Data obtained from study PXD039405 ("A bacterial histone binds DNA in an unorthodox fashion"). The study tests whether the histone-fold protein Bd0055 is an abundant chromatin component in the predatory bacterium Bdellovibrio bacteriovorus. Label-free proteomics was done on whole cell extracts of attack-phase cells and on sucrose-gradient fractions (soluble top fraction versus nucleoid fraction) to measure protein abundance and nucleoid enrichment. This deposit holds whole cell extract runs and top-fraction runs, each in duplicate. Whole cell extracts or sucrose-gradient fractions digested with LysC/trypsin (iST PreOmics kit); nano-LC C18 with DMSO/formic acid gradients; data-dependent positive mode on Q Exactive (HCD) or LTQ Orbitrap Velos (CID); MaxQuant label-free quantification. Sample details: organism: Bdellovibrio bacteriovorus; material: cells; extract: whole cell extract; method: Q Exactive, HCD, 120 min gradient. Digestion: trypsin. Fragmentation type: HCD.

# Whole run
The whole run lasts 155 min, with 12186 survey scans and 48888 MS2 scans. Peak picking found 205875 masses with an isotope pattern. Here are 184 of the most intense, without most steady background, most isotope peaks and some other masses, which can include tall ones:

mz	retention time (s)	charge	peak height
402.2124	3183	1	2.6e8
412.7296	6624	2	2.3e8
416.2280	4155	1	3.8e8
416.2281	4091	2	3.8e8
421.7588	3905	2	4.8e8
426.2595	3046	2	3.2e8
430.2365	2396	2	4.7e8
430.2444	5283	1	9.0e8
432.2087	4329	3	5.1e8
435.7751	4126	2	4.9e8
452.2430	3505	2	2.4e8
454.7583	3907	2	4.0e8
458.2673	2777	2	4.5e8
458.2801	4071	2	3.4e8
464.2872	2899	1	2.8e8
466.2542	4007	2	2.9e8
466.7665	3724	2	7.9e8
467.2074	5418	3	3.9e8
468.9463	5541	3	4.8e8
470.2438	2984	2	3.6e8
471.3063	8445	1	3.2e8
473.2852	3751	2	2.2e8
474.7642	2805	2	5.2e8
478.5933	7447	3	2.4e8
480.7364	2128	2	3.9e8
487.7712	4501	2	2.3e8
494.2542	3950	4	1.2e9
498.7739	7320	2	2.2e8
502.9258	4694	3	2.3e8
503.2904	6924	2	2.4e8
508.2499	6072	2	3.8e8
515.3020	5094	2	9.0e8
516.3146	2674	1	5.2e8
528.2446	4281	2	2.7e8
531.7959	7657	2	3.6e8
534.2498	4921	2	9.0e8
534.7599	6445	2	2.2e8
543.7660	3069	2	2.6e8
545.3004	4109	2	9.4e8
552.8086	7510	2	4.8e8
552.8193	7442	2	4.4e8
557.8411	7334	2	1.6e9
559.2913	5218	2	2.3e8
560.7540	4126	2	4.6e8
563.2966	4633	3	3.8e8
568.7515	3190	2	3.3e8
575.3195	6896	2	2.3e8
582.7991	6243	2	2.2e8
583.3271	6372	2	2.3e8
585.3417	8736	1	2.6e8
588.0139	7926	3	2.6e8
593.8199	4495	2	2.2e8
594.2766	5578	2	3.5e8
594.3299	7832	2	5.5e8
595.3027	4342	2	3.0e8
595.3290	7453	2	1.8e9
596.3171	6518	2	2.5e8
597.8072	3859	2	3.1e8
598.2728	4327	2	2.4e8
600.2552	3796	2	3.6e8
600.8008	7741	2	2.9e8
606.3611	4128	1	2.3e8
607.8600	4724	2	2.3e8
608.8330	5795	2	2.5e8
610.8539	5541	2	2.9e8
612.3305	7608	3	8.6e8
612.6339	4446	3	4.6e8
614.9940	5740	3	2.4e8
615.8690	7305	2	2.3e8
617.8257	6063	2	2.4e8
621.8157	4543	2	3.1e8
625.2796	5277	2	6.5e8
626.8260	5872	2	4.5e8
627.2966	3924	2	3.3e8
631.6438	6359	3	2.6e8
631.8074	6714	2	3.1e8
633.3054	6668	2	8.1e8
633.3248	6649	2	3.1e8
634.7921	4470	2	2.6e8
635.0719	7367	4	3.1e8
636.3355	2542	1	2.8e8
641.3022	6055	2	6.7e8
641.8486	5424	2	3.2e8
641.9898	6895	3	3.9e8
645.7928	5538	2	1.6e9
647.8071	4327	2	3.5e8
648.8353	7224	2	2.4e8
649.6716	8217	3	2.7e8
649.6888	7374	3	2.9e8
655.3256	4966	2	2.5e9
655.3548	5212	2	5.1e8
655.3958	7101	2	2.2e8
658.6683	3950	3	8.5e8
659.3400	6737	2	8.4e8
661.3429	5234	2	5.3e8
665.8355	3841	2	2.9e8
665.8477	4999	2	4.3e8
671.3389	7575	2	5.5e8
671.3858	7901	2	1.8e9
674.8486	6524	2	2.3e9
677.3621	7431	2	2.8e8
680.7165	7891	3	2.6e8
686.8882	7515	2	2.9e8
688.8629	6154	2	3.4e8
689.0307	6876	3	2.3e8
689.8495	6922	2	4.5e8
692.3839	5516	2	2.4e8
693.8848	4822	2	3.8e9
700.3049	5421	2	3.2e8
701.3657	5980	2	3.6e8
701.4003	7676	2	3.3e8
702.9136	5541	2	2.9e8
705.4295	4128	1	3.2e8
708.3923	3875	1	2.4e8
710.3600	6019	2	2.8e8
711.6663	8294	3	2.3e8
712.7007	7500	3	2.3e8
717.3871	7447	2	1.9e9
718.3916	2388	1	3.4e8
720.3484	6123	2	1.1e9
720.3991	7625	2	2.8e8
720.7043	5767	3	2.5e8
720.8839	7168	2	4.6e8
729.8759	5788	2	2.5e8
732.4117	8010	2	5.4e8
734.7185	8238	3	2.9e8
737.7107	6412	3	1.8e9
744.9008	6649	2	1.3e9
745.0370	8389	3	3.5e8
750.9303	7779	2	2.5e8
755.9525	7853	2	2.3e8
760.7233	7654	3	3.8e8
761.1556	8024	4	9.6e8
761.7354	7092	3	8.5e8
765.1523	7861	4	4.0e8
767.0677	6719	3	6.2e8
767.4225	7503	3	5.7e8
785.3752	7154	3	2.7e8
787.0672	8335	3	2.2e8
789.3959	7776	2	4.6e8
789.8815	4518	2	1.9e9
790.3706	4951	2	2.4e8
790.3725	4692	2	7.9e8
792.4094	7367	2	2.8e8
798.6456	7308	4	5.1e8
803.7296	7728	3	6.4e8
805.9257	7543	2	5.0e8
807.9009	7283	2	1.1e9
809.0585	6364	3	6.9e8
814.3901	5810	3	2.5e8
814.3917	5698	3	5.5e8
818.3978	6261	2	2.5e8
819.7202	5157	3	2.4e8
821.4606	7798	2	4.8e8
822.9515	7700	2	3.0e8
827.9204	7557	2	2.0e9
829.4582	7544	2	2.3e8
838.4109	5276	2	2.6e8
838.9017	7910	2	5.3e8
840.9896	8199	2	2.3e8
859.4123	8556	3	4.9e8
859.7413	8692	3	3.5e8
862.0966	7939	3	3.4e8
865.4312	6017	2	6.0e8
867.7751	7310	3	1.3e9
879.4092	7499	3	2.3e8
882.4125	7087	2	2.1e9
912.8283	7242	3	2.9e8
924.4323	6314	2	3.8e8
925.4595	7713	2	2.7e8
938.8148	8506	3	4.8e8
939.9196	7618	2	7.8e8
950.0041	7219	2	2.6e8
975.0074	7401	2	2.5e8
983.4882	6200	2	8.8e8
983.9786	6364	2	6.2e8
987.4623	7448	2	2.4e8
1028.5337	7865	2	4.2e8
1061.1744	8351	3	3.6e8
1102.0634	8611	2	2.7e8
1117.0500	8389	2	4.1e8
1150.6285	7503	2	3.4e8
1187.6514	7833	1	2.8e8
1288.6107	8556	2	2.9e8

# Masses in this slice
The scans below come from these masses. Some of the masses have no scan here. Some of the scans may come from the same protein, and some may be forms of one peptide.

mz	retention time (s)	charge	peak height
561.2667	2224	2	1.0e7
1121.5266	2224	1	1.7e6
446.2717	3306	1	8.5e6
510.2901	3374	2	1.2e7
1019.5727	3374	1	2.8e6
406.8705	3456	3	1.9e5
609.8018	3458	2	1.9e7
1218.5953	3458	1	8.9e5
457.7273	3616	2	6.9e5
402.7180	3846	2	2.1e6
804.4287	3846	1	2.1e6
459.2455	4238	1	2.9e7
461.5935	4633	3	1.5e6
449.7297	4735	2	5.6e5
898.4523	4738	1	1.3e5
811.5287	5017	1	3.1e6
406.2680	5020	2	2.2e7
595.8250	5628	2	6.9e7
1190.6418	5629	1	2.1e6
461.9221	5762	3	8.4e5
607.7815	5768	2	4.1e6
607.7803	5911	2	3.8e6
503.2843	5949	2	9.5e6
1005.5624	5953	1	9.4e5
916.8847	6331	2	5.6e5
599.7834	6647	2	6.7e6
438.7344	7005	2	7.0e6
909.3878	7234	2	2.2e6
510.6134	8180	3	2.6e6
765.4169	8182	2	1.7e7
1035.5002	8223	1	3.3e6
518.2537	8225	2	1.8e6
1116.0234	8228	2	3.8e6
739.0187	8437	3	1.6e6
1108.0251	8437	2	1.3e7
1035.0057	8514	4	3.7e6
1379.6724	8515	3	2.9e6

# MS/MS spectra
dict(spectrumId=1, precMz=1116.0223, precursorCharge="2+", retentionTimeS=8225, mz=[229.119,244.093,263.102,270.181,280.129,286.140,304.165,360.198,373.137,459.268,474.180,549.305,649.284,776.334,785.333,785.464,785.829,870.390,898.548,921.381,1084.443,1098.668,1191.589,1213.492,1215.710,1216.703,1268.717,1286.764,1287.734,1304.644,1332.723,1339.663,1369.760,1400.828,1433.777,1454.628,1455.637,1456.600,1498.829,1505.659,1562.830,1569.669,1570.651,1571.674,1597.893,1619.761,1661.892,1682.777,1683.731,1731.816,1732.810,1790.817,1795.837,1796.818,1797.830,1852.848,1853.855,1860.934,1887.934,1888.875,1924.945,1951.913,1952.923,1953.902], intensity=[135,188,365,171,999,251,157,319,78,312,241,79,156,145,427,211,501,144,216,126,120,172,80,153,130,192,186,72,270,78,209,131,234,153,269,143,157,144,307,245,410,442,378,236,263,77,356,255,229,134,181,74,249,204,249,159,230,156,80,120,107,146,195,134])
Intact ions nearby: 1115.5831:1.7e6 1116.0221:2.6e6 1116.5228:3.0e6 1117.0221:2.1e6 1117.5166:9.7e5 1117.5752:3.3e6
Likeliest peptide: LDGAEYLM[+15.9949]MREEDILGVFN, 0.80; LDGAEYLMM[+15.9949]REEDILGVFN, 0.20
Protein: Co-chaperonin GroES (groES, Q6MRI2)
Annotation (top candidate): 229.12 is b2; 244.09 is int DGA; 263.10 is y2-NH3; 270.18 is int LGV; 280.13 is y2; 286.14 is b3; 304.17 is int GVF; 373.14 is int DGAE; 549.31 is y5; 649.28 is b6; 776.33 is b13-H2O 2+; 785.33 is b13 2+; 785.83 is b13 2+ 13C; 1191.59 is y10; 1304.64 is y11-H2O; 1454.63 is b12; 1455.64 is b12 13C; 1505.66 is b13-CH4SO; 1569.67 is b13; 1795.84 is b15; 1852.85 is b16; 1853.86 is b16 13C; 1951.91 is b17; 1952.92 is b17 13C

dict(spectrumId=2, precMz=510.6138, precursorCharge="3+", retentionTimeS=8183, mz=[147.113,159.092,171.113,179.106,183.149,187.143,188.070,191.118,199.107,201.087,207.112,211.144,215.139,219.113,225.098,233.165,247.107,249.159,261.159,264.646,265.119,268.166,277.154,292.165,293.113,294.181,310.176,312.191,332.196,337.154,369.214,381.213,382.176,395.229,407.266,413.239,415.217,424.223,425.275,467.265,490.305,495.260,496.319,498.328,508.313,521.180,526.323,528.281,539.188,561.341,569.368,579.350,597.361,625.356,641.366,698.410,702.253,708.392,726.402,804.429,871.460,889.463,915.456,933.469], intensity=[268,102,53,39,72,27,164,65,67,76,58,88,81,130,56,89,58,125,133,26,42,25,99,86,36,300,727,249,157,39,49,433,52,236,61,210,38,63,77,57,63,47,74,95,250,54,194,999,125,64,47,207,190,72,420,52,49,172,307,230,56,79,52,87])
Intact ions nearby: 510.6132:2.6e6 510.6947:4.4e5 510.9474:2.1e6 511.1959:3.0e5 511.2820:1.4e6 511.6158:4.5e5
Likeliest peptide: TPLTLAEYLFAYK, 0.99
Protein: Uncharacterized protein (Bd2738, Q6MJN4)
Annotation: 147.11 is y1; 171.11 is a2; 183.15 is int PL-CO; 187.14 is int LT-CO; 191.12 is int FA-CO; 199.11 is b2; 201.09 is int AE; 211.14 is int PL; 215.14 is int LT; 219.11 is int FA; 233.17 is int LF-CO; 249.16 is int YL-CO; 261.16 is int LF; 264.65 is y4 2+; 265.12 is int EY-CO; 277.15 is int YL; 292.17 is y2-H2O; 293.11 is int EY; 294.18 is b3-H2O; 310.18 is y2; 312.19 is b3; 332.20 is int LFA; 381.21 is y3; 382.18 is int FAY; 395.23 is b4-H2O; 413.24 is b4; 415.22 is int TLAE; 424.22 is int YLF; 425.28 is int PLTL; 495.26 is int YLFA; 498.33 is a5; 508.31 is b5-H2O; 526.32 is b5; 528.28 is y4; 569.37 is a6; 579.35 is b6-H2O; 597.36 is b6; 625.36 is int PLTLAE; 641.37 is y5; 698.41 is a7; 708.39 is b7-H2O; 726.40 is b7; 804.43 is y6; 871.46 is b8-H2O; 889.46 is b8; 915.46 is y7-H2O; 933.47 is y7

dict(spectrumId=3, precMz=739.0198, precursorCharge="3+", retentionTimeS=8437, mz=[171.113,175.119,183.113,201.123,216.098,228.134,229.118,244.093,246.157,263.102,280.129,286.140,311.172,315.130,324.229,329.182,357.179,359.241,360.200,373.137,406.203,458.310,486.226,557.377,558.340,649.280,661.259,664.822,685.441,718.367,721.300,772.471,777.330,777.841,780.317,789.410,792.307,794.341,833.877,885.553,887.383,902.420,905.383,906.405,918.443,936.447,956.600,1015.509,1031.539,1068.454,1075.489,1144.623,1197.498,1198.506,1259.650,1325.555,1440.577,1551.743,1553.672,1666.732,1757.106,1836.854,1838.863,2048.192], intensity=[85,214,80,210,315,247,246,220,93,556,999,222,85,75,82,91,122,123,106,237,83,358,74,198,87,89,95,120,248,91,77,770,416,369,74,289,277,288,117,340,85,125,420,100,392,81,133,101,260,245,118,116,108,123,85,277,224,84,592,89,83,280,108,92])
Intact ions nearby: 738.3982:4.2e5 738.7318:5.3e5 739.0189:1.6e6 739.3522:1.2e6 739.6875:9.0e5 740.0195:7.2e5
Likeliest peptide: LDGAEYLMMREEDILGVFN, 0.98
Protein: Co-chaperonin GroES (groES, Q6MRI2)
Annotation: 201.12 is a2; 229.12 is b2; 244.09 is int DGA; 263.10 is y2-NH3; 280.13 is y2; 286.14 is b3; 329.18 is a4; 357.18 is b4; 373.14 is int DGAE; 486.23 is b5; 649.28 is b6; 777.33 is b13 2+; 833.88 is b14 2+; 1553.67 is b13; 1666.73 is b14; 1836.85 is b16

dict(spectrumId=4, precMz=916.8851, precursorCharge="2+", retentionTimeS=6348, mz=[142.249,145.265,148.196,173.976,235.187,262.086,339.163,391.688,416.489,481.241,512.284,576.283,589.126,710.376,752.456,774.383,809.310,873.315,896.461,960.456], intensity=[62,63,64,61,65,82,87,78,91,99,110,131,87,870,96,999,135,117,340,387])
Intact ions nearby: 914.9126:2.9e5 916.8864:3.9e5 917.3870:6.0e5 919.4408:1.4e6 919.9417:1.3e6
Likeliest peptide: ADFDM[+15.9949]NYWPTGPQM[+15.9949]K, 0.60; other, 0.40
Protein: Uncharacterized protein (Bd2738, Q6MJN4), if the peptide is right
Annotation: 262.09 is int M[+15.9949]N; 481.24 is int PTGPQ; 512.28 is y5-CH4SO; 576.28 is y5; 774.38 is y7; 809.31 is b7-CH4SO; 873.32 is b7; 896.46 is y8-CH4SO; 960.46 is y8

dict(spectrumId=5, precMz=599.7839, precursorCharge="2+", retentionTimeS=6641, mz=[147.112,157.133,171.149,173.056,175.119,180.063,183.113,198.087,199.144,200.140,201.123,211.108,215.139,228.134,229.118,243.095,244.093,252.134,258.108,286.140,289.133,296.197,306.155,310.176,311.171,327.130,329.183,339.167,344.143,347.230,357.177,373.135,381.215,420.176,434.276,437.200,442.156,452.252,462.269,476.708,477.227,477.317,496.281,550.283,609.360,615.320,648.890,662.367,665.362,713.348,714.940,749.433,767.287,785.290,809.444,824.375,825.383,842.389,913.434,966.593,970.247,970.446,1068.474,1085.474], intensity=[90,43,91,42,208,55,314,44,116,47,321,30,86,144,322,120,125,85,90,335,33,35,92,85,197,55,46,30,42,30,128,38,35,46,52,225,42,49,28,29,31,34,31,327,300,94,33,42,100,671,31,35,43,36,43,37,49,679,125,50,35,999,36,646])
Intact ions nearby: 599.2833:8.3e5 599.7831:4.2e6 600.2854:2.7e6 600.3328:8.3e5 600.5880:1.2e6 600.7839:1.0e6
Compared with scan 3, the neutral mass is about 1016.48 Da lighter. The peaks in common include scan 3's b2, b3 and b4.
Likeliest peptide: LDGAEYLMMR, 0.99
Protein: Co-chaperonin GroES (groES, Q6MRI2)
Annotation: 173.06 is int DG; 175.12 is y1; 201.12 is a2; 211.11 is b2-H2O; 229.12 is b2; 244.09 is int DGA; 258.11 is int GAE; 286.14 is b3; 289.13 is y2-NH3; 329.18 is a4; 339.17 is b4-H2O; 357.18 is b4; 373.14 is int DGAE; 420.18 is y3-NH3; 437.20 is y3; 550.28 is y4; 713.35 is y5; 824.38 is y6-H2O; 842.39 is y6; 913.43 is y7; 970.45 is y8; 1085.47 is y9

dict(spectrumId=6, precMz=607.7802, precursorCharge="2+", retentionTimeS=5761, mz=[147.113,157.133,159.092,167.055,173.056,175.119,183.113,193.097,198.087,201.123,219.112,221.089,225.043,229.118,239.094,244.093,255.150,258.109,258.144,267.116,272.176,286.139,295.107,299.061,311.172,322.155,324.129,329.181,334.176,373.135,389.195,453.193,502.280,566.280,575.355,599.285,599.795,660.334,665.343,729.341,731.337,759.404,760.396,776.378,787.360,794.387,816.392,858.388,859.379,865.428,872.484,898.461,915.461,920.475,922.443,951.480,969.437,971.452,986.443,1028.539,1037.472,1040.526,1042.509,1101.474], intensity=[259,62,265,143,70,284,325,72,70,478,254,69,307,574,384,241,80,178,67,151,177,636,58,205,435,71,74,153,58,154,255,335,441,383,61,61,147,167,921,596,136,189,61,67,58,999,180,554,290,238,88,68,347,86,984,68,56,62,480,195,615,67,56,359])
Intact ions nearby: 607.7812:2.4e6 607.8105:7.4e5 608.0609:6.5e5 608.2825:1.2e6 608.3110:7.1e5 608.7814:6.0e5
Compared with scan 5, the neutral mass is about 15.99 Da heavier. Shared peaks include that scan's b2, b3 and y1. Moved by the same mass: scan 5's y3 to 453.19, y4 to 566.28, y5 to 729.34, y6 to 858.39, y8 to 986.44.
Likeliest peptide: LDGAEYLMM[+15.9949]R, 0.90; LDGAEYLM[+15.9949]MR, 0.10
Protein: Co-chaperonin GroES (groES, Q6MRI2)
Annotation (top candidate): 175.12 is y1; 201.12 is a2; 229.12 is b2; 244.09 is int DGA; 258.11 is int GAE; 258.14 is a3; 286.14 is b3; 322.16 is y2; 373.14 is int DGAE; 389.20 is y3-CH4SO; 453.19 is y3; 502.28 is y4-CH4SO; 566.28 is y4; 665.34 is y5-CH4SO; 729.34 is y5; 794.39 is y6-CH4SO; 858.39 is y6; 865.43 is y7-CH4SO; 922.44 is y8-CH4SO; 986.44 is y8; 1037.47 is y9-CH4SO; 1101.47 is y9

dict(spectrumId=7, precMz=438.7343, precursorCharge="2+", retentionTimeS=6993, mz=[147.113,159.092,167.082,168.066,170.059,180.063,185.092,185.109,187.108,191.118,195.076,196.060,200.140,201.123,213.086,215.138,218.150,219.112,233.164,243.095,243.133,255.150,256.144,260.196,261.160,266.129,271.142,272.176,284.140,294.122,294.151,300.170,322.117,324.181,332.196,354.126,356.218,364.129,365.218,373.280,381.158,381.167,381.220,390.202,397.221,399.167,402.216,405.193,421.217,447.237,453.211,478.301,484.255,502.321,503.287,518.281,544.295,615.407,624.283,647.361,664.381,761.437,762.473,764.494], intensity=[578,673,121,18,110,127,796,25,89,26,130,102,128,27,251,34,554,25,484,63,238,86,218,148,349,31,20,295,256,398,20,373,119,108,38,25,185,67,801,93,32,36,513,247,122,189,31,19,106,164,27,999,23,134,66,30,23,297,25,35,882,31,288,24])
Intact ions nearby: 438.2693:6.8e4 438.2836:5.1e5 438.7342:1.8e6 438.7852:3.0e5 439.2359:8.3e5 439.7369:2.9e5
Likeliest peptide: DPWLFAK, 0.99
Protein: Uncharacterized protein (Bd2738, Q6MJN4)
Annotation: 147.11 is y1; 159.09 is Imm-W; 185.09 is a2; 191.12 is int FA-CO; 195.08 is b2-H2O; 200.14 is y2-H2O; 201.12 is y2-NH3; 213.09 is b2; 218.15 is y2; 219.11 is int FA; 256.14 is int PW-CO; 272.18 is int WL-CO; 284.14 is int PW; 300.17 is int WL; 324.18 is y5-NH3 2+; 332.20 is int LFA; 365.22 is y3; 381.16 is b3-H2O; 381.22 is y6 2+; 397.22 is int PWL; 399.17 is b3; 447.24 is int WLF; 478.30 is y4; 544.30 is int PWLF; 664.38 is y5; 761.44 is y6
Apparently also in the isolation window: IFIEILK/2 at m/z 438.28, with 260.20 is y2; 261.16 is b2; 373.28 is y3; 502.32 is y4; 503.29 is b4; 615.41 is y5; 762.47 is y6

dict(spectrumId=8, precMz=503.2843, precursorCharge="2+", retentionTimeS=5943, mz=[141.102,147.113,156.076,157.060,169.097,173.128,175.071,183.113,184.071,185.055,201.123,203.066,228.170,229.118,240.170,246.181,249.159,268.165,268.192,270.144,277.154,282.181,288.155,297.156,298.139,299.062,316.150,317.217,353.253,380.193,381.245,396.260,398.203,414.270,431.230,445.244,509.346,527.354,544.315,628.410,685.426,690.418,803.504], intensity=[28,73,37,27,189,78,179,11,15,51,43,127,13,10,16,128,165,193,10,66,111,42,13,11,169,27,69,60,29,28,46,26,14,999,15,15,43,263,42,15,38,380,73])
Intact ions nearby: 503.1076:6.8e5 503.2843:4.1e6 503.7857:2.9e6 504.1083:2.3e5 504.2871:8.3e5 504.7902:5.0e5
Likeliest peptide: DSLYIPAVK, 0.85; DSIYIPAVK, 0.10
Protein: Uncharacterized protein (Bd2738, Q6MJN4)
Annotation (top candidate): 141.10 is int PA-CO; 147.11 is y1; 169.10 is int PA; 173.13 is int SL-CO; 175.07 is a2; 183.11 is int SL-H2O; 185.06 is b2-H2O; 201.12 is int SL; 203.07 is b2; 228.17 is y2-H2O; 246.18 is y2; 249.16 is int LY-CO; 268.17 is int PAV; 277.15 is int LY; 282.18 is int IPA; 288.16 is a3; 298.14 is b3-H2O; 316.15 is b3; 317.22 is y3; 396.26 is y4-H2O; 414.27 is y4; 445.24 is int YIPA; 527.35 is y5; 690.42 is y6; 803.50 is y7

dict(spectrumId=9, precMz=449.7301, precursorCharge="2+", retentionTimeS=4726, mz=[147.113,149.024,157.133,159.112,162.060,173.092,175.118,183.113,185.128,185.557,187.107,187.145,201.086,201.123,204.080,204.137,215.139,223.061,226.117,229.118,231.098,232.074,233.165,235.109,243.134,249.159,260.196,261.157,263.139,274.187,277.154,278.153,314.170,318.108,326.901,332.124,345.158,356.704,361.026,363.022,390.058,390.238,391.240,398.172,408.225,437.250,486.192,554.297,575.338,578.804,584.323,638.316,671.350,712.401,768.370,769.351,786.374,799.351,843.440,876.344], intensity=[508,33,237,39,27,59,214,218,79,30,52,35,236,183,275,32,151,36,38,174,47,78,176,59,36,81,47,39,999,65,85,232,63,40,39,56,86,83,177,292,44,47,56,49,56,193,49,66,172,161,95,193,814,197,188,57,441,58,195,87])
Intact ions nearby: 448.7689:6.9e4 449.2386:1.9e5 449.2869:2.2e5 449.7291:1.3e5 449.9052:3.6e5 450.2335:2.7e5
Likeliest peptide: C[+57.0215]ALYIMK, 0.95
Protein: Uncharacterized protein (Bd2738, Q6MJN4)
Annotation: 147.11 is y1; 204.08 is a2; 232.07 is b2; 278.15 is y2; 345.16 is b3; 391.24 is y3; 554.30 is y4

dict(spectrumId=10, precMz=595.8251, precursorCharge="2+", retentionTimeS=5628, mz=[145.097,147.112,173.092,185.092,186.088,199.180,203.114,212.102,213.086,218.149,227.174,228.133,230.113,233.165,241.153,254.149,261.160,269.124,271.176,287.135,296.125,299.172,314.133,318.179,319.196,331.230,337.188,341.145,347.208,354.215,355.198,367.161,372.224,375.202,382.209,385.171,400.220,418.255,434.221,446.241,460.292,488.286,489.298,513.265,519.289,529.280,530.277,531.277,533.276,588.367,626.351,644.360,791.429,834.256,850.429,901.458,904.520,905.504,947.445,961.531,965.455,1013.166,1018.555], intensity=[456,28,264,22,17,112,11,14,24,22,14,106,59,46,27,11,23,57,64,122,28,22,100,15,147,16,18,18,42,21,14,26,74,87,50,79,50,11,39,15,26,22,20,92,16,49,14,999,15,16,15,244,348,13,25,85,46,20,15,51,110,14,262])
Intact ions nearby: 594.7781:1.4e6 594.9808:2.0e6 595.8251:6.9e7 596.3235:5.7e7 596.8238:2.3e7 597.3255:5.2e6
Likeliest peptide: TAGGLFIPDTAK, 0.99
Protein: Co-chaperonin GroES (groES, Q6MRI2)
Annotation: 145.10 is a2; 147.11 is y1; 173.09 is b2; 185.09 is int PD-CO; 186.09 is int AGG; 212.10 is b3-H2O; 213.09 is int PD; 218.15 is y2; 228.13 is int GGL; 230.11 is b3; 233.17 is int LF-CO; 261.16 is int LF; 269.12 is b4-H2O; 287.14 is b4; 296.13 is int PDT-H2O; 299.17 is int AGGL; 314.13 is int PDT; 318.18 is int GLF; 319.20 is y3; 372.22 is a5; 375.20 is int GGLF; 382.21 is b5-H2O; 385.17 is int PDTA; 400.22 is b5; 434.22 is y4; 513.27 is y5-H2O; 529.28 is b6-H2O; 531.28 is y5; 626.35 is y6-H2O; 644.36 is y6; 791.43 is y7; 904.52 is y8; 961.53 is y9; 1018.56 is y10

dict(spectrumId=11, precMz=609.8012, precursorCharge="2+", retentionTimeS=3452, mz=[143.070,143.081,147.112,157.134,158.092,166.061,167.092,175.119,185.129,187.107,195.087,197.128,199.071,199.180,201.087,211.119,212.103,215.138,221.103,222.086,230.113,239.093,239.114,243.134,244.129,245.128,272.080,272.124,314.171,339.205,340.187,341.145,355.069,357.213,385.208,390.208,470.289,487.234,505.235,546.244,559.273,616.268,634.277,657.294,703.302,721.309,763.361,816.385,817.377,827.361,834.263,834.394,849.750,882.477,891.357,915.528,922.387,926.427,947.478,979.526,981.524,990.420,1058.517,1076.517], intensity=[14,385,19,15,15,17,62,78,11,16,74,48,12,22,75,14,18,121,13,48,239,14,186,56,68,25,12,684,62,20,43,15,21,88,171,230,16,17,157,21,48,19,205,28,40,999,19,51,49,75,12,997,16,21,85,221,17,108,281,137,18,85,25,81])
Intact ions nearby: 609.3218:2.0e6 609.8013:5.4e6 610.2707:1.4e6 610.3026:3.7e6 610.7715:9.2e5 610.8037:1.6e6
Likeliest peptide: AAEILSEDSQR, 0.99
Protein: Uncharacterized protein (Bd2738, Q6MJN4)
Annotation: 143.08 is b2; 158.09 is y1-NH3; 175.12 is y1; 201.09 is int AE; 215.14 is int EI-CO; 243.13 is int EI; 244.13 is a3; 272.12 is b3; 314.17 is int AEI; 357.21 is a4; 385.21 is b4; 390.21 is y3; 505.24 is y4; 616.27 is y5-H2O; 634.28 is y5; 703.30 is y6-H2O; 721.31 is y6; 816.39 is y7-H2O; 834.39 is y7; 947.48 is y8; 1058.52 is y9-H2O; 1076.52 is y9

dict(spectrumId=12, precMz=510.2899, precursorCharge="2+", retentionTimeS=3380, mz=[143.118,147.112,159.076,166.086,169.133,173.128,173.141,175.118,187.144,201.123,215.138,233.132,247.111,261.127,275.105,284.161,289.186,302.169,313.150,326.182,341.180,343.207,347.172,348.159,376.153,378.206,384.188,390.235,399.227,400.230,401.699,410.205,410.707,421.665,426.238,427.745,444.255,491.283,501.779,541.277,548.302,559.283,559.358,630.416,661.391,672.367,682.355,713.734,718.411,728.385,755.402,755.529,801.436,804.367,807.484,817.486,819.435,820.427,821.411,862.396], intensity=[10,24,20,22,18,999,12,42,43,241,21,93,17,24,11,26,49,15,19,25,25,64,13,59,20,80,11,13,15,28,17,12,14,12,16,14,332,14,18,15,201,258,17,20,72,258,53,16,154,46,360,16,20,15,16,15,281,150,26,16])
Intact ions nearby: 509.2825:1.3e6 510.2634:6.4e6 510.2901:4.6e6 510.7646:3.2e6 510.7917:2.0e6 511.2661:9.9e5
Likeliest peptide: SLTGIGTTAAK, 0.99
Protein: Uncharacterized protein (Bd2738, Q6MJN4)
Annotation: 147.11 is y1; 159.08 is int TG; 173.13 is a2; 187.14 is int LT-CO; 201.12 is b2; 215.14 is int LT; 284.16 is b3-H2O; 289.19 is y3; 302.17 is b3; 341.18 is b4-H2O; 390.24 is y4; 491.28 is y5; 501.78 is p-NH3 2+; 548.30 is y6; 661.39 is y7; 718.41 is y8; 801.44 is y9-H2O

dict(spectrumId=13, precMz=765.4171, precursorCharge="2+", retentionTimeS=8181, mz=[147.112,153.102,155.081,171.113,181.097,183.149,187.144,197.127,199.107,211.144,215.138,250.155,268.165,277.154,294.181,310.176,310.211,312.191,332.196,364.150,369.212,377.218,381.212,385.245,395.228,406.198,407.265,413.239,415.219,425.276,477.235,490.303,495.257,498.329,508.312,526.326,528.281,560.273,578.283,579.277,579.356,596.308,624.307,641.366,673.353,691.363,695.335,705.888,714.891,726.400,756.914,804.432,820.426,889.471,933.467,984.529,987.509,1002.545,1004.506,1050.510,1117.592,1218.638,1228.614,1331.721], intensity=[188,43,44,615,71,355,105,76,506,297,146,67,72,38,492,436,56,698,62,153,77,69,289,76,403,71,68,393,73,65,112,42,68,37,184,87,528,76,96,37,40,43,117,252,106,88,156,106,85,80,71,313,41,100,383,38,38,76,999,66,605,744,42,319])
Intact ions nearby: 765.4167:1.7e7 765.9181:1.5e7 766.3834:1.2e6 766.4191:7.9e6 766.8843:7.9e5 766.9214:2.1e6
The same neutral mass as scan 2, in a different charge state and at about the same time. The peaks in common include scan 2's b8, y1, y2, y3, y4, y5, y6 and y7.
Likeliest peptide: TPLTLAEYLFAYK, 0.99
Protein: Uncharacterized protein (Bd2738, Q6MJN4)
Annotation: 147.11 is y1; 171.11 is a2; 181.10 is b2-H2O; 183.15 is int PL-CO; 187.14 is int LT-CO; 197.13 is int LT-H2O; 199.11 is b2; 211.14 is int PL; 215.14 is int LT; 277.15 is int YL; 294.18 is b3-H2O; 310.18 is y2; 312.19 is b3; 332.20 is int LFA; 364.15 is int AEY; 381.21 is y3; 385.25 is a4; 395.23 is b4-H2O; 406.20 is int EYL; 413.24 is b4; 415.22 is int TLAE; 425.28 is int PLTL; 477.24 is int LAEY; 495.26 is int YLFA; 498.33 is a5; 508.31 is b5-H2O; 526.33 is b5; 528.28 is y4; 579.36 is b6-H2O; 641.37 is y5; 705.89 is y12-H2O 2+; 714.89 is y12 2+; 726.40 is b7; 804.43 is y6; 889.47 is b8; 933.47 is y7; 984.53 is b9-H2O; 1002.55 is b9; 1004.51 is y8; 1117.59 is y9; 1218.64 is y10; 1331.72 is y11

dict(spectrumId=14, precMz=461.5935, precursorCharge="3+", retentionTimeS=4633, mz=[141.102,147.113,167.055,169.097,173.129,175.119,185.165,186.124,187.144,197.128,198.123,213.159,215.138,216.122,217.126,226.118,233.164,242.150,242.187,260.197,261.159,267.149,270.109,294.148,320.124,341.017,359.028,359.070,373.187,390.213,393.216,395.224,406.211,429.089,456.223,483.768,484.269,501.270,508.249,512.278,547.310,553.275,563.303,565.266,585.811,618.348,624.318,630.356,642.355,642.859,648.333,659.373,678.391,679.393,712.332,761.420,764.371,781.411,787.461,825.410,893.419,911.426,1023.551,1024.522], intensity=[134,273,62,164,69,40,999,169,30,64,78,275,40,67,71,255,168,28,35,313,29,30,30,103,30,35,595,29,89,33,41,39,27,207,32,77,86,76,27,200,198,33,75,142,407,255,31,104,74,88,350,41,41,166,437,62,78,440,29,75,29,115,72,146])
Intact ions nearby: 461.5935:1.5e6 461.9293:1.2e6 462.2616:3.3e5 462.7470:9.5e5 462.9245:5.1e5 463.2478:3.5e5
Likeliest peptide: VLFGK[+57.0215]YAGTELK, 0.90
Protein: Co-chaperonin GroES (groES, Q6MRI2)
Annotation: 147.11 is y1; 185.17 is a2; 213.16 is b2; 233.16 is int LF-CO; 242.19 is y2-H2O; 260.20 is y2; 261.16 is int LF; 390.21 is int FGK[+57.0215]; 406.21 is int GK[+57.0215]Y; 483.77 is y8 2+; 484.27 is y8 2+ 13C; 512.28 is y9 2+; 547.31 is y5; 553.28 is int FGK[+57.0215]Y; 585.81 is y10 2+; 618.35 is y6; 642.36 is y11 2+; 642.86 is y11 2+ 13C; 781.41 is y7; 1023.55 is y9

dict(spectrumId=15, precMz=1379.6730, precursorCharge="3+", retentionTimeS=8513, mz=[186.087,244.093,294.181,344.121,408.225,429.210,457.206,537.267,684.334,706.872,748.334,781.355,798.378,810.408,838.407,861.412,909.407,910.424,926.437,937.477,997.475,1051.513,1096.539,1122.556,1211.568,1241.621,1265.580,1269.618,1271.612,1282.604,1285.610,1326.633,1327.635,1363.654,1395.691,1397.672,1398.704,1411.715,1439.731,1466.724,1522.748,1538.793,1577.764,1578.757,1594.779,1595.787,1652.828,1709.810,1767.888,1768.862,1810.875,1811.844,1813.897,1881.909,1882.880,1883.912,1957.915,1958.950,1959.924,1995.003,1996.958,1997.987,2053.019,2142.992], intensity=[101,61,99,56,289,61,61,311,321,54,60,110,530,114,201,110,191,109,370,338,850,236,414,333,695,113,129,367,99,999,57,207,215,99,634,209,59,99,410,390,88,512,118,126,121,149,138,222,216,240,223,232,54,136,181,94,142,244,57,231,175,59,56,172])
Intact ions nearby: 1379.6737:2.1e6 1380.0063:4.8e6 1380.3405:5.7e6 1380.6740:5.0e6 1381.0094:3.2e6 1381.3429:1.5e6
Likeliest peptide: LSNESGLHVNAFGLVNDGGIGQFTDQALADVAQNFENFK, 0.99
Protein: Uncharacterized protein (Bd2738, Q6MJN4)
Annotation: 186.09 is int NA; 244.09 is int NE; 294.18 is y2; 344.12 is int NDGG; 408.23 is y3; 537.27 is y4; 684.33 is y5; 781.36 is y6-NH3; 798.38 is y6; 810.41 is a8; 838.41 is b8; 909.41 is y7-NH3; 926.44 is y7; 937.48 is b9; 997.48 is y8; 1051.51 is b10; 1096.54 is y9; 1122.56 is b11; 1211.57 is y10; 1241.62 is a12; 1265.58 is y11-NH3; 1269.62 is b12; 1282.60 is y11; 1326.63 is b13; 1327.64 is b26-NH3 2+; 1395.69 is y12; 1397.67 is y26-NH3 2+; 1439.73 is b14; 1466.72 is y13; 1538.79 is b15; 1577.76 is y14-NH3; 1578.76 is y14-NH3 13C; 1594.78 is y14; 1595.79 is y14 13C; 1652.83 is b16; 1709.81 is y15; 1767.89 is b17; 1810.88 is y16; 1881.91 is b19; 1957.92 is y17; 1959.92 is y37-H2O 2+; 1995.00 is b20; 2142.99 is y19

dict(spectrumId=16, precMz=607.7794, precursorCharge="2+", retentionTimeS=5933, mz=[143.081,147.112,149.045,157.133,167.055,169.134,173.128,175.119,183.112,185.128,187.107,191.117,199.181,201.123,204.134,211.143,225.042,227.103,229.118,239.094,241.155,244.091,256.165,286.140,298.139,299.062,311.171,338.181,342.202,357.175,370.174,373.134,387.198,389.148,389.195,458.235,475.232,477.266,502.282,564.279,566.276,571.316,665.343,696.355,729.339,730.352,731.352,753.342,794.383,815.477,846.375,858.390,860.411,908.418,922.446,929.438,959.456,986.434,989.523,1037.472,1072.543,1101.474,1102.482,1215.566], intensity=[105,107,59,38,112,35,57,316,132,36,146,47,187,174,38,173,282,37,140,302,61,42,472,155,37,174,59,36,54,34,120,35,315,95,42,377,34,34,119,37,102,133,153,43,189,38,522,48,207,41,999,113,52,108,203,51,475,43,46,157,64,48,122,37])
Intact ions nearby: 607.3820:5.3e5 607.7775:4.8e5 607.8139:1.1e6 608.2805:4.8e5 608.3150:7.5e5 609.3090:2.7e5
Same precursor as scan 6, but 3 min later. A modification may sit on another residue here, which would move the fragments between the two sites. The peaks in common include that scan's b2, b3, y1, y4, y5, y6, y8 and y9.
Likeliest peptide: LDGAEYLM[+15.9949]MR, 0.50; LDGAEYLMM[+15.9949]R, 0.45
Protein: Co-chaperonin GroES (groES, Q6MRI2)
Annotation (top candidate): 175.12 is y1; 201.12 is a2; 229.12 is b2; 286.14 is b3; 357.18 is b4; 389.20 is y3-CH4SO; 502.28 is y4-CH4SO; 566.28 is y4; 665.34 is y5-CH4SO; 729.34 is y5; 794.38 is y6-CH4SO; 858.39 is y6; 922.45 is y8-CH4SO; 929.44 is y7; 986.43 is y8; 1037.47 is y9-CH4SO; 1101.47 is y9
Apparently also in the isolation window: AALIDC[+57.0215]LAPDR/2 at m/z 607.81, with 143.08 is b2; 256.17 is b3; 387.20 is y3; 458.24 is y4; 571.32 is y5; 731.35 is y6; 846.38 is y7; 959.46 is y8; 1072.54 is y9

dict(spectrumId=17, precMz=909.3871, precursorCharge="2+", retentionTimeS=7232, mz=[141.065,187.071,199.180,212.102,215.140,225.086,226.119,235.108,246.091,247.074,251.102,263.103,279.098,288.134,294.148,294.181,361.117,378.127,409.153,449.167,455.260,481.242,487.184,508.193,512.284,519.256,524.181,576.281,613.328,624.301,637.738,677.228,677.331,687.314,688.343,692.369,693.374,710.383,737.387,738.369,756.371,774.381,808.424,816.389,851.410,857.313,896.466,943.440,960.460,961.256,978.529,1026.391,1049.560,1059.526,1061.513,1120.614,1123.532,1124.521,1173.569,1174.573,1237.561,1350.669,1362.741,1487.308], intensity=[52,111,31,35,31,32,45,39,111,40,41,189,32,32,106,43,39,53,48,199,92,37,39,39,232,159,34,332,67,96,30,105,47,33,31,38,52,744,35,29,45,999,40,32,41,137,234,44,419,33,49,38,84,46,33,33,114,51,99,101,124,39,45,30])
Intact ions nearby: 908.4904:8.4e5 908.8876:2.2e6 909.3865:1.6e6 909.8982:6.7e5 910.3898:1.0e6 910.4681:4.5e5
Likeliest peptide: ADFDMNYWPTGPQM[+15.9949]K via the M+1 peak, 0.99
Protein: Uncharacterized protein (Bd2738, Q6MJN4)
Annotation: 187.07 is b2; 226.12 is int PQ; 235.11 is int DF-CO; 246.09 is int MN; 247.07 is int DM; 263.10 is int DF; 294.15 is y2; 361.12 is int DMN; 378.13 is int DFD; 409.15 is int MNY; 449.17 is b4; 455.26 is y4-CH4SO; 481.24 is int PTGPQ; 512.28 is y5-CH4SO; 519.26 is y4; 524.18 is int DMNY; 576.28 is y5; 613.33 is y6-CH4SO; 677.23 is b6-NH3; 677.33 is y6; 710.38 is y7-CH4SO; 756.37 is y7-H2O; 774.38 is y7; 857.31 is b7; 896.47 is y8-CH4SO; 943.44 is y8-NH3; 960.46 is y8; 1059.53 is y9-CH4SO; 1123.53 is y9; 1173.57 is y10-CH4SO; 1174.57 is y10-CH4SO 13C; 1237.56 is y10

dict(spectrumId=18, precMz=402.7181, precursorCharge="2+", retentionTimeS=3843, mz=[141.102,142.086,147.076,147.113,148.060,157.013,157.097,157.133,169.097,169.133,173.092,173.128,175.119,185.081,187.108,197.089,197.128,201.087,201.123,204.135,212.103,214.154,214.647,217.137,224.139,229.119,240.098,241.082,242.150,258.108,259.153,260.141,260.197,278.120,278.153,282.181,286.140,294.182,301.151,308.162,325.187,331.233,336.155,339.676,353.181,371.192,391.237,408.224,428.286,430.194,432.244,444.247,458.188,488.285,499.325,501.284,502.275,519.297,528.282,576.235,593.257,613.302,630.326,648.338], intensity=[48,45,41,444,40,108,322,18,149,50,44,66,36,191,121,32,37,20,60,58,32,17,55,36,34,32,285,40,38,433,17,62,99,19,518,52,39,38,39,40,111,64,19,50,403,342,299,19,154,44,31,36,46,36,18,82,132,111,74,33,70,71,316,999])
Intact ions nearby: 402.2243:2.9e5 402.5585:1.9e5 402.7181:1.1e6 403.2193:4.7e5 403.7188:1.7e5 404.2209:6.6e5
Likeliest peptide: GVEQLMK, 0.99
Protein: Uncharacterized protein (Bd2738, Q6MJN4)
Annotation: 147.11 is y1; 157.10 is b2; 201.12 is int VE-CO; 214.15 is int QL-CO; 229.12 is int VE; 240.10 is int EQ-H2O; 242.15 is int QL; 258.11 is int EQ; 260.14 is y2-H2O; 278.15 is y2; 286.14 is b3; 353.18 is int EQL-H2O; 371.19 is int EQL; 391.24 is y3; 501.28 is y4-H2O; 519.30 is y4; 630.33 is y5-H2O; 648.34 is y5

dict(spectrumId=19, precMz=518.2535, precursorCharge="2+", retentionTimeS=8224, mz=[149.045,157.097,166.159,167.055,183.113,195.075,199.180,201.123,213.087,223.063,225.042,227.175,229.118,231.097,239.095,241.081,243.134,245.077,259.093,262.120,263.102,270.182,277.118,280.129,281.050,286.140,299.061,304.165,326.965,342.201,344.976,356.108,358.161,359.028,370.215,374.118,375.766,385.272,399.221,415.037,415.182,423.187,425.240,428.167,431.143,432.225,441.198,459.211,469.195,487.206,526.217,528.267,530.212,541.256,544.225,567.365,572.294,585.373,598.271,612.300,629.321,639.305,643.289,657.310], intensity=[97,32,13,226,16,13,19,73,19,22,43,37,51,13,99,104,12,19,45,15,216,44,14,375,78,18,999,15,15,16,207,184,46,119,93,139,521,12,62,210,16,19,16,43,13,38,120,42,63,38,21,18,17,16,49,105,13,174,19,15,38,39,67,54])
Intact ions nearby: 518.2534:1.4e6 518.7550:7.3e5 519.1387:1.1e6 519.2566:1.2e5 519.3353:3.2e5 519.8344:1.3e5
Compared with scan 3, this peptide measures about 1179.55 Da lighter. The peaks in common include that scan's y2. Moved by the same mass: scan 3's b13 to 374.12 (b3 here), b16 to 657.31 (b6 here).
Likeliest peptide: EEDILGVFN, 0.95
Protein: Co-chaperonin GroES (groES, Q6MRI2)
Annotation: 231.10 is a2; 241.08 is b2-H2O; 259.09 is b2; 262.12 is y2-H2O; 263.10 is y2-NH3; 270.18 is int LGV; 280.13 is y2; 304.17 is int GVF; 342.20 is int DIL; 356.11 is b3-H2O; 358.16 is int EDI; 374.12 is b3; 399.22 is int DILG; 459.21 is a4; 469.20 is b4-H2O; 487.21 is b4; 639.31 is b6-H2O; 657.31 is b6

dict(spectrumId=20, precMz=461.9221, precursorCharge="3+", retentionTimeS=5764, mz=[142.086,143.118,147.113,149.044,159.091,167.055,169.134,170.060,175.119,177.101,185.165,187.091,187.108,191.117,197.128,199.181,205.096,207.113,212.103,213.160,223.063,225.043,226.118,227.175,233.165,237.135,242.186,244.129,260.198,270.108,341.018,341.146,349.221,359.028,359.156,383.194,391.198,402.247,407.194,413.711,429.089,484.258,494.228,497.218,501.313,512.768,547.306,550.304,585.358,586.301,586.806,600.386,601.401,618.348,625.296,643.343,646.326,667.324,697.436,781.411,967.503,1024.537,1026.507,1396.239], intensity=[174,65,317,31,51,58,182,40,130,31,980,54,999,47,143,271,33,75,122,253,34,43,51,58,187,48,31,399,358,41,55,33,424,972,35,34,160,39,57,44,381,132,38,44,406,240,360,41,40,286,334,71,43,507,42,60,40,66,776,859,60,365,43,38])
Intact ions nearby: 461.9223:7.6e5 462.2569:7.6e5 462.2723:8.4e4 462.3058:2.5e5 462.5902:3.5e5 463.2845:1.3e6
Relative to scan 14, this peptide measures about 0.99 Da heavier. The peaks in common include that scan's b2, y1, y2, y5, y6 and y7. Shifted by that mass, divided by the ion's charge: scan 14's y8 2+ to 484.26, y9 to 1024.54, y9 2+ to 512.77, y10 2+ to 586.30.
Likeliest peptide: VLFGK[+58.0055]YAGTELK, 0.75; other, 0.25
Protein: Co-chaperonin GroES (groES, Q6MRI2), if the peptide is right
Annotation: 147.11 is y1; 185.17 is a2; 213.16 is b2; 237.14 is y4-NH3 2+; 242.19 is y2-H2O; 260.20 is y2; 359.16 is int AGTE; 391.20 is int FGK[+58.0055]; 407.19 is int GK[+58.0055]Y; 484.26 is y8 2+; 512.77 is y9 2+; 547.31 is y5; 586.30 is y10 2+; 586.81 is y10 2+ 13C; 618.35 is y6; 781.41 is y7; 967.50 is y8; 1024.54 is y9

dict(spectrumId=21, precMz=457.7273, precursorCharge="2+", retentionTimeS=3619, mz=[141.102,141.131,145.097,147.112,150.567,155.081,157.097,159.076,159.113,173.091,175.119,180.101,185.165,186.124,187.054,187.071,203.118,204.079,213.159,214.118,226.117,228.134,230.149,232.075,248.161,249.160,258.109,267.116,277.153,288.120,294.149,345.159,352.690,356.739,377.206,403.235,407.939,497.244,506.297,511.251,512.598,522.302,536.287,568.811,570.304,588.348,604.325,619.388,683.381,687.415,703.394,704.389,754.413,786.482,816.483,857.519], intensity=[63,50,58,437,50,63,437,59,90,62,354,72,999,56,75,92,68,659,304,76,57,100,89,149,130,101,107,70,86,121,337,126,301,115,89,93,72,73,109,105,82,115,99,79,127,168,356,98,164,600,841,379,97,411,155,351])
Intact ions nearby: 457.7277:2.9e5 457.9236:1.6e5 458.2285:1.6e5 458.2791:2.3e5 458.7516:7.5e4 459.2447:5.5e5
Compared with scan 9, this peptide measures about 15.99 Da heavier. The peaks in common include that scan's b2, b3 and y1. Shifted by that mass: that scan's y2 to 294.15.
Likeliest peptide: C[+57.0215]ALYIM[+15.9949]K, 0.99
Protein: Uncharacterized protein (Bd2738, Q6MJN4)
Annotation: 147.11 is y1; 204.08 is a2; 230.15 is y2-CH4SO; 232.08 is b2; 294.15 is y2; 345.16 is b3; 506.30 is y4-CH4SO; 683.38 is y5; 754.41 is y6

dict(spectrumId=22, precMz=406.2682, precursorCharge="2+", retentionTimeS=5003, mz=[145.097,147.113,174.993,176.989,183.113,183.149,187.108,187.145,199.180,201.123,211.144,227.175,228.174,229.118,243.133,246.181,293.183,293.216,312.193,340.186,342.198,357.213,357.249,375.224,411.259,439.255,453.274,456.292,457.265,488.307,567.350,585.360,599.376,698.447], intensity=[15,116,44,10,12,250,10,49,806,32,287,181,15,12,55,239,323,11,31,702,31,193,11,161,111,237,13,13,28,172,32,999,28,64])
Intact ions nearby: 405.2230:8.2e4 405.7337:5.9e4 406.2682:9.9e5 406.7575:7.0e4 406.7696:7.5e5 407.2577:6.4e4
Likeliest peptide: ILPLEVK, 0.95
Protein: Co-chaperonin GroES (groES, Q6MRI2)
Annotation: 147.11 is y1; 183.15 is int LP-CO; 199.18 is a2; 201.12 is int EV-CO; 211.14 is int LP; 227.18 is b2; 229.12 is int EV; 243.13 is int LE; 246.18 is y2; 293.18 is y5 2+; 340.19 is int PLE; 357.21 is y3-H2O; 375.22 is y3; 439.26 is int PLEV; 453.27 is int LPLE; 488.31 is y4; 567.35 is y5-H2O; 585.36 is y5; 698.45 is y6

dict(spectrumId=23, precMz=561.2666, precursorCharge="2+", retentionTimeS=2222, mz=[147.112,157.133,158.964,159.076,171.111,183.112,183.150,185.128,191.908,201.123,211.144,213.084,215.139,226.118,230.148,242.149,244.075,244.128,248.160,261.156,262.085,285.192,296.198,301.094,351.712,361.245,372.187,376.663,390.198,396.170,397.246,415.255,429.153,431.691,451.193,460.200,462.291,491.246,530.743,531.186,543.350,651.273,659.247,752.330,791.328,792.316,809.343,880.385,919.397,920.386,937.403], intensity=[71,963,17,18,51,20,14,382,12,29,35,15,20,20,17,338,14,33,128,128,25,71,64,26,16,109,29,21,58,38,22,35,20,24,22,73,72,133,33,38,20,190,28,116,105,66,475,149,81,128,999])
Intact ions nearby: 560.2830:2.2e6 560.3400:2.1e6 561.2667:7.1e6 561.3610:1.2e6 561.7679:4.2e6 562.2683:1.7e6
Likeliest peptide: ALGAGTC[+57.0215]TENK, 0.99
Protein: Uncharacterized protein (Bd2738, Q6MJN4)
Annotation: 147.11 is y1; 157.13 is a2; 159.08 is int GT; 171.11 is int LG; 185.13 is b2; 242.15 is b3; 244.08 is int TC[+57.0215]-H2O; 244.13 is y2-NH3; 261.16 is y2; 262.09 is int TC[+57.0215]; 372.19 is y3-H2O; 376.66 is y6 2+; 390.20 is y3; 396.17 is y7-H2O 2+; 431.69 is y8-H2O 2+; 460.20 is y9-H2O 2+; 491.25 is y4; 651.27 is y5; 752.33 is y6; 791.33 is y7-H2O; 792.32 is y7-NH3; 809.34 is y7; 880.39 is y8; 919.40 is y9-H2O; 920.39 is y9-NH3; 937.40 is y9

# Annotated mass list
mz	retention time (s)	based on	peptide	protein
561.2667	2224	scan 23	ALGAGTC[+57.0215]TENK	Uncharacterized protein (Q6MJN4)
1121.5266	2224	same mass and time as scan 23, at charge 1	ALGAGTC[+57.0215]TENK	Uncharacterized protein (Q6MJN4)
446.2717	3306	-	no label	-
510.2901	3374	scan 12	SLTGIGTTAAK	Uncharacterized protein (Q6MJN4)
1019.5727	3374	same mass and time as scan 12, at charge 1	SLTGIGTTAAK	Uncharacterized protein (Q6MJN4)
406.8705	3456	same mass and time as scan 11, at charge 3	AAEILSEDSQR	Uncharacterized protein (Q6MJN4)
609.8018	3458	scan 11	AAEILSEDSQR	Uncharacterized protein (Q6MJN4)
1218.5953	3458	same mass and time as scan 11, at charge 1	AAEILSEDSQR	Uncharacterized protein (Q6MJN4)
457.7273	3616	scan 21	C[+57.0215]ALYIM[+15.9949]K	Uncharacterized protein (Q6MJN4)
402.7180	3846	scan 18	GVEQLMK	Uncharacterized protein (Q6MJN4)
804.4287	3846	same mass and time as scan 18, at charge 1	GVEQLMK	Uncharacterized protein (Q6MJN4)
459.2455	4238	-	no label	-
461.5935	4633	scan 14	VLFGK[+57.0215]YAGTELK	groES
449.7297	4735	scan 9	C[+57.0215]ALYIMK	Uncharacterized protein (Q6MJN4)
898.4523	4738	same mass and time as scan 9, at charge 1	C[+57.0215]ALYIMK	Uncharacterized protein (Q6MJN4)
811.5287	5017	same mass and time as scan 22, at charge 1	ILPLEVK	groES
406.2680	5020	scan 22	ILPLEVK	groES
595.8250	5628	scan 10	TAGGLFIPDTAK	groES
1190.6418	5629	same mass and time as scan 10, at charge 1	TAGGLFIPDTAK	groES
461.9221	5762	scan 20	VLFGK[+58.0055]YAGTELK (uncertain)	groES, if the peptide is right
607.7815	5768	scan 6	LDGAEYLMM[+15.9949]R (site uncertain)	groES
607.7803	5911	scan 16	LDGAEYLM[+15.9949]MR (site uncertain)	groES
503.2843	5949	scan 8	DSLYIPAVK	Uncharacterized protein (Q6MJN4)
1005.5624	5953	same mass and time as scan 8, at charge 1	DSLYIPAVK	Uncharacterized protein (Q6MJN4)
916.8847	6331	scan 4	ADFDM[+15.9949]NYWPTGPQM[+15.9949]K (uncertain)	Uncharacterized protein (Q6MJN4), if the peptide is right
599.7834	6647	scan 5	LDGAEYLMMR	groES
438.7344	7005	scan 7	DPWLFAK	Uncharacterized protein (Q6MJN4)
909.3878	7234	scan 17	ADFDMNYWPTGPQM[+15.9949]K via the M+1 peak	Uncharacterized protein (Q6MJN4)
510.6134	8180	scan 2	TPLTLAEYLFAYK	Uncharacterized protein (Q6MJN4)
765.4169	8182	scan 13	TPLTLAEYLFAYK	Uncharacterized protein (Q6MJN4)
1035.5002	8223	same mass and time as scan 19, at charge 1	EEDILGVFN	groES
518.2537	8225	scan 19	EEDILGVFN	groES
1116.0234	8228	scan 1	LDGAEYLM[+15.9949]MREEDILGVFN (site uncertain)	groES
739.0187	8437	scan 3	LDGAEYLMMREEDILGVFN	groES
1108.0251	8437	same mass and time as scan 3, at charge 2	LDGAEYLMMREEDILGVFN	groES
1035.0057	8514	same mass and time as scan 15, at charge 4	LSNESGLHVNAFGLVNDGGIGQFTDQALADVAQNFENFK	Uncharacterized protein (Q6MJN4)
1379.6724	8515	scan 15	LSNESGLHVNAFGLVNDGGIGQFTDQALADVAQNFENFK	Uncharacterized protein (Q6MJN4)

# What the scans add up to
- Scans 1, 3, 5, 6, 10, 14, 16, 19 and 22: 6 peptides of Co-chaperonin GroES (groES, Q6MRI2). These scans cover residues 26-37, 59-65 and 70-100 of its 100 residues. Scan 20 may belong here too.
- Scans 2, 7, 8, 9, 11, 12, 13, 15, 17, 18, 21 and 23: 10 peptides of Uncharacterized protein (Bd2738, Q6MJN4). These scans cover residues 57-67, 131-137, 178-184, 231-269, 294-304, 349-355, 406-420, 435-456 and 465-475 of its 479 residues. Scan 4 may belong here too.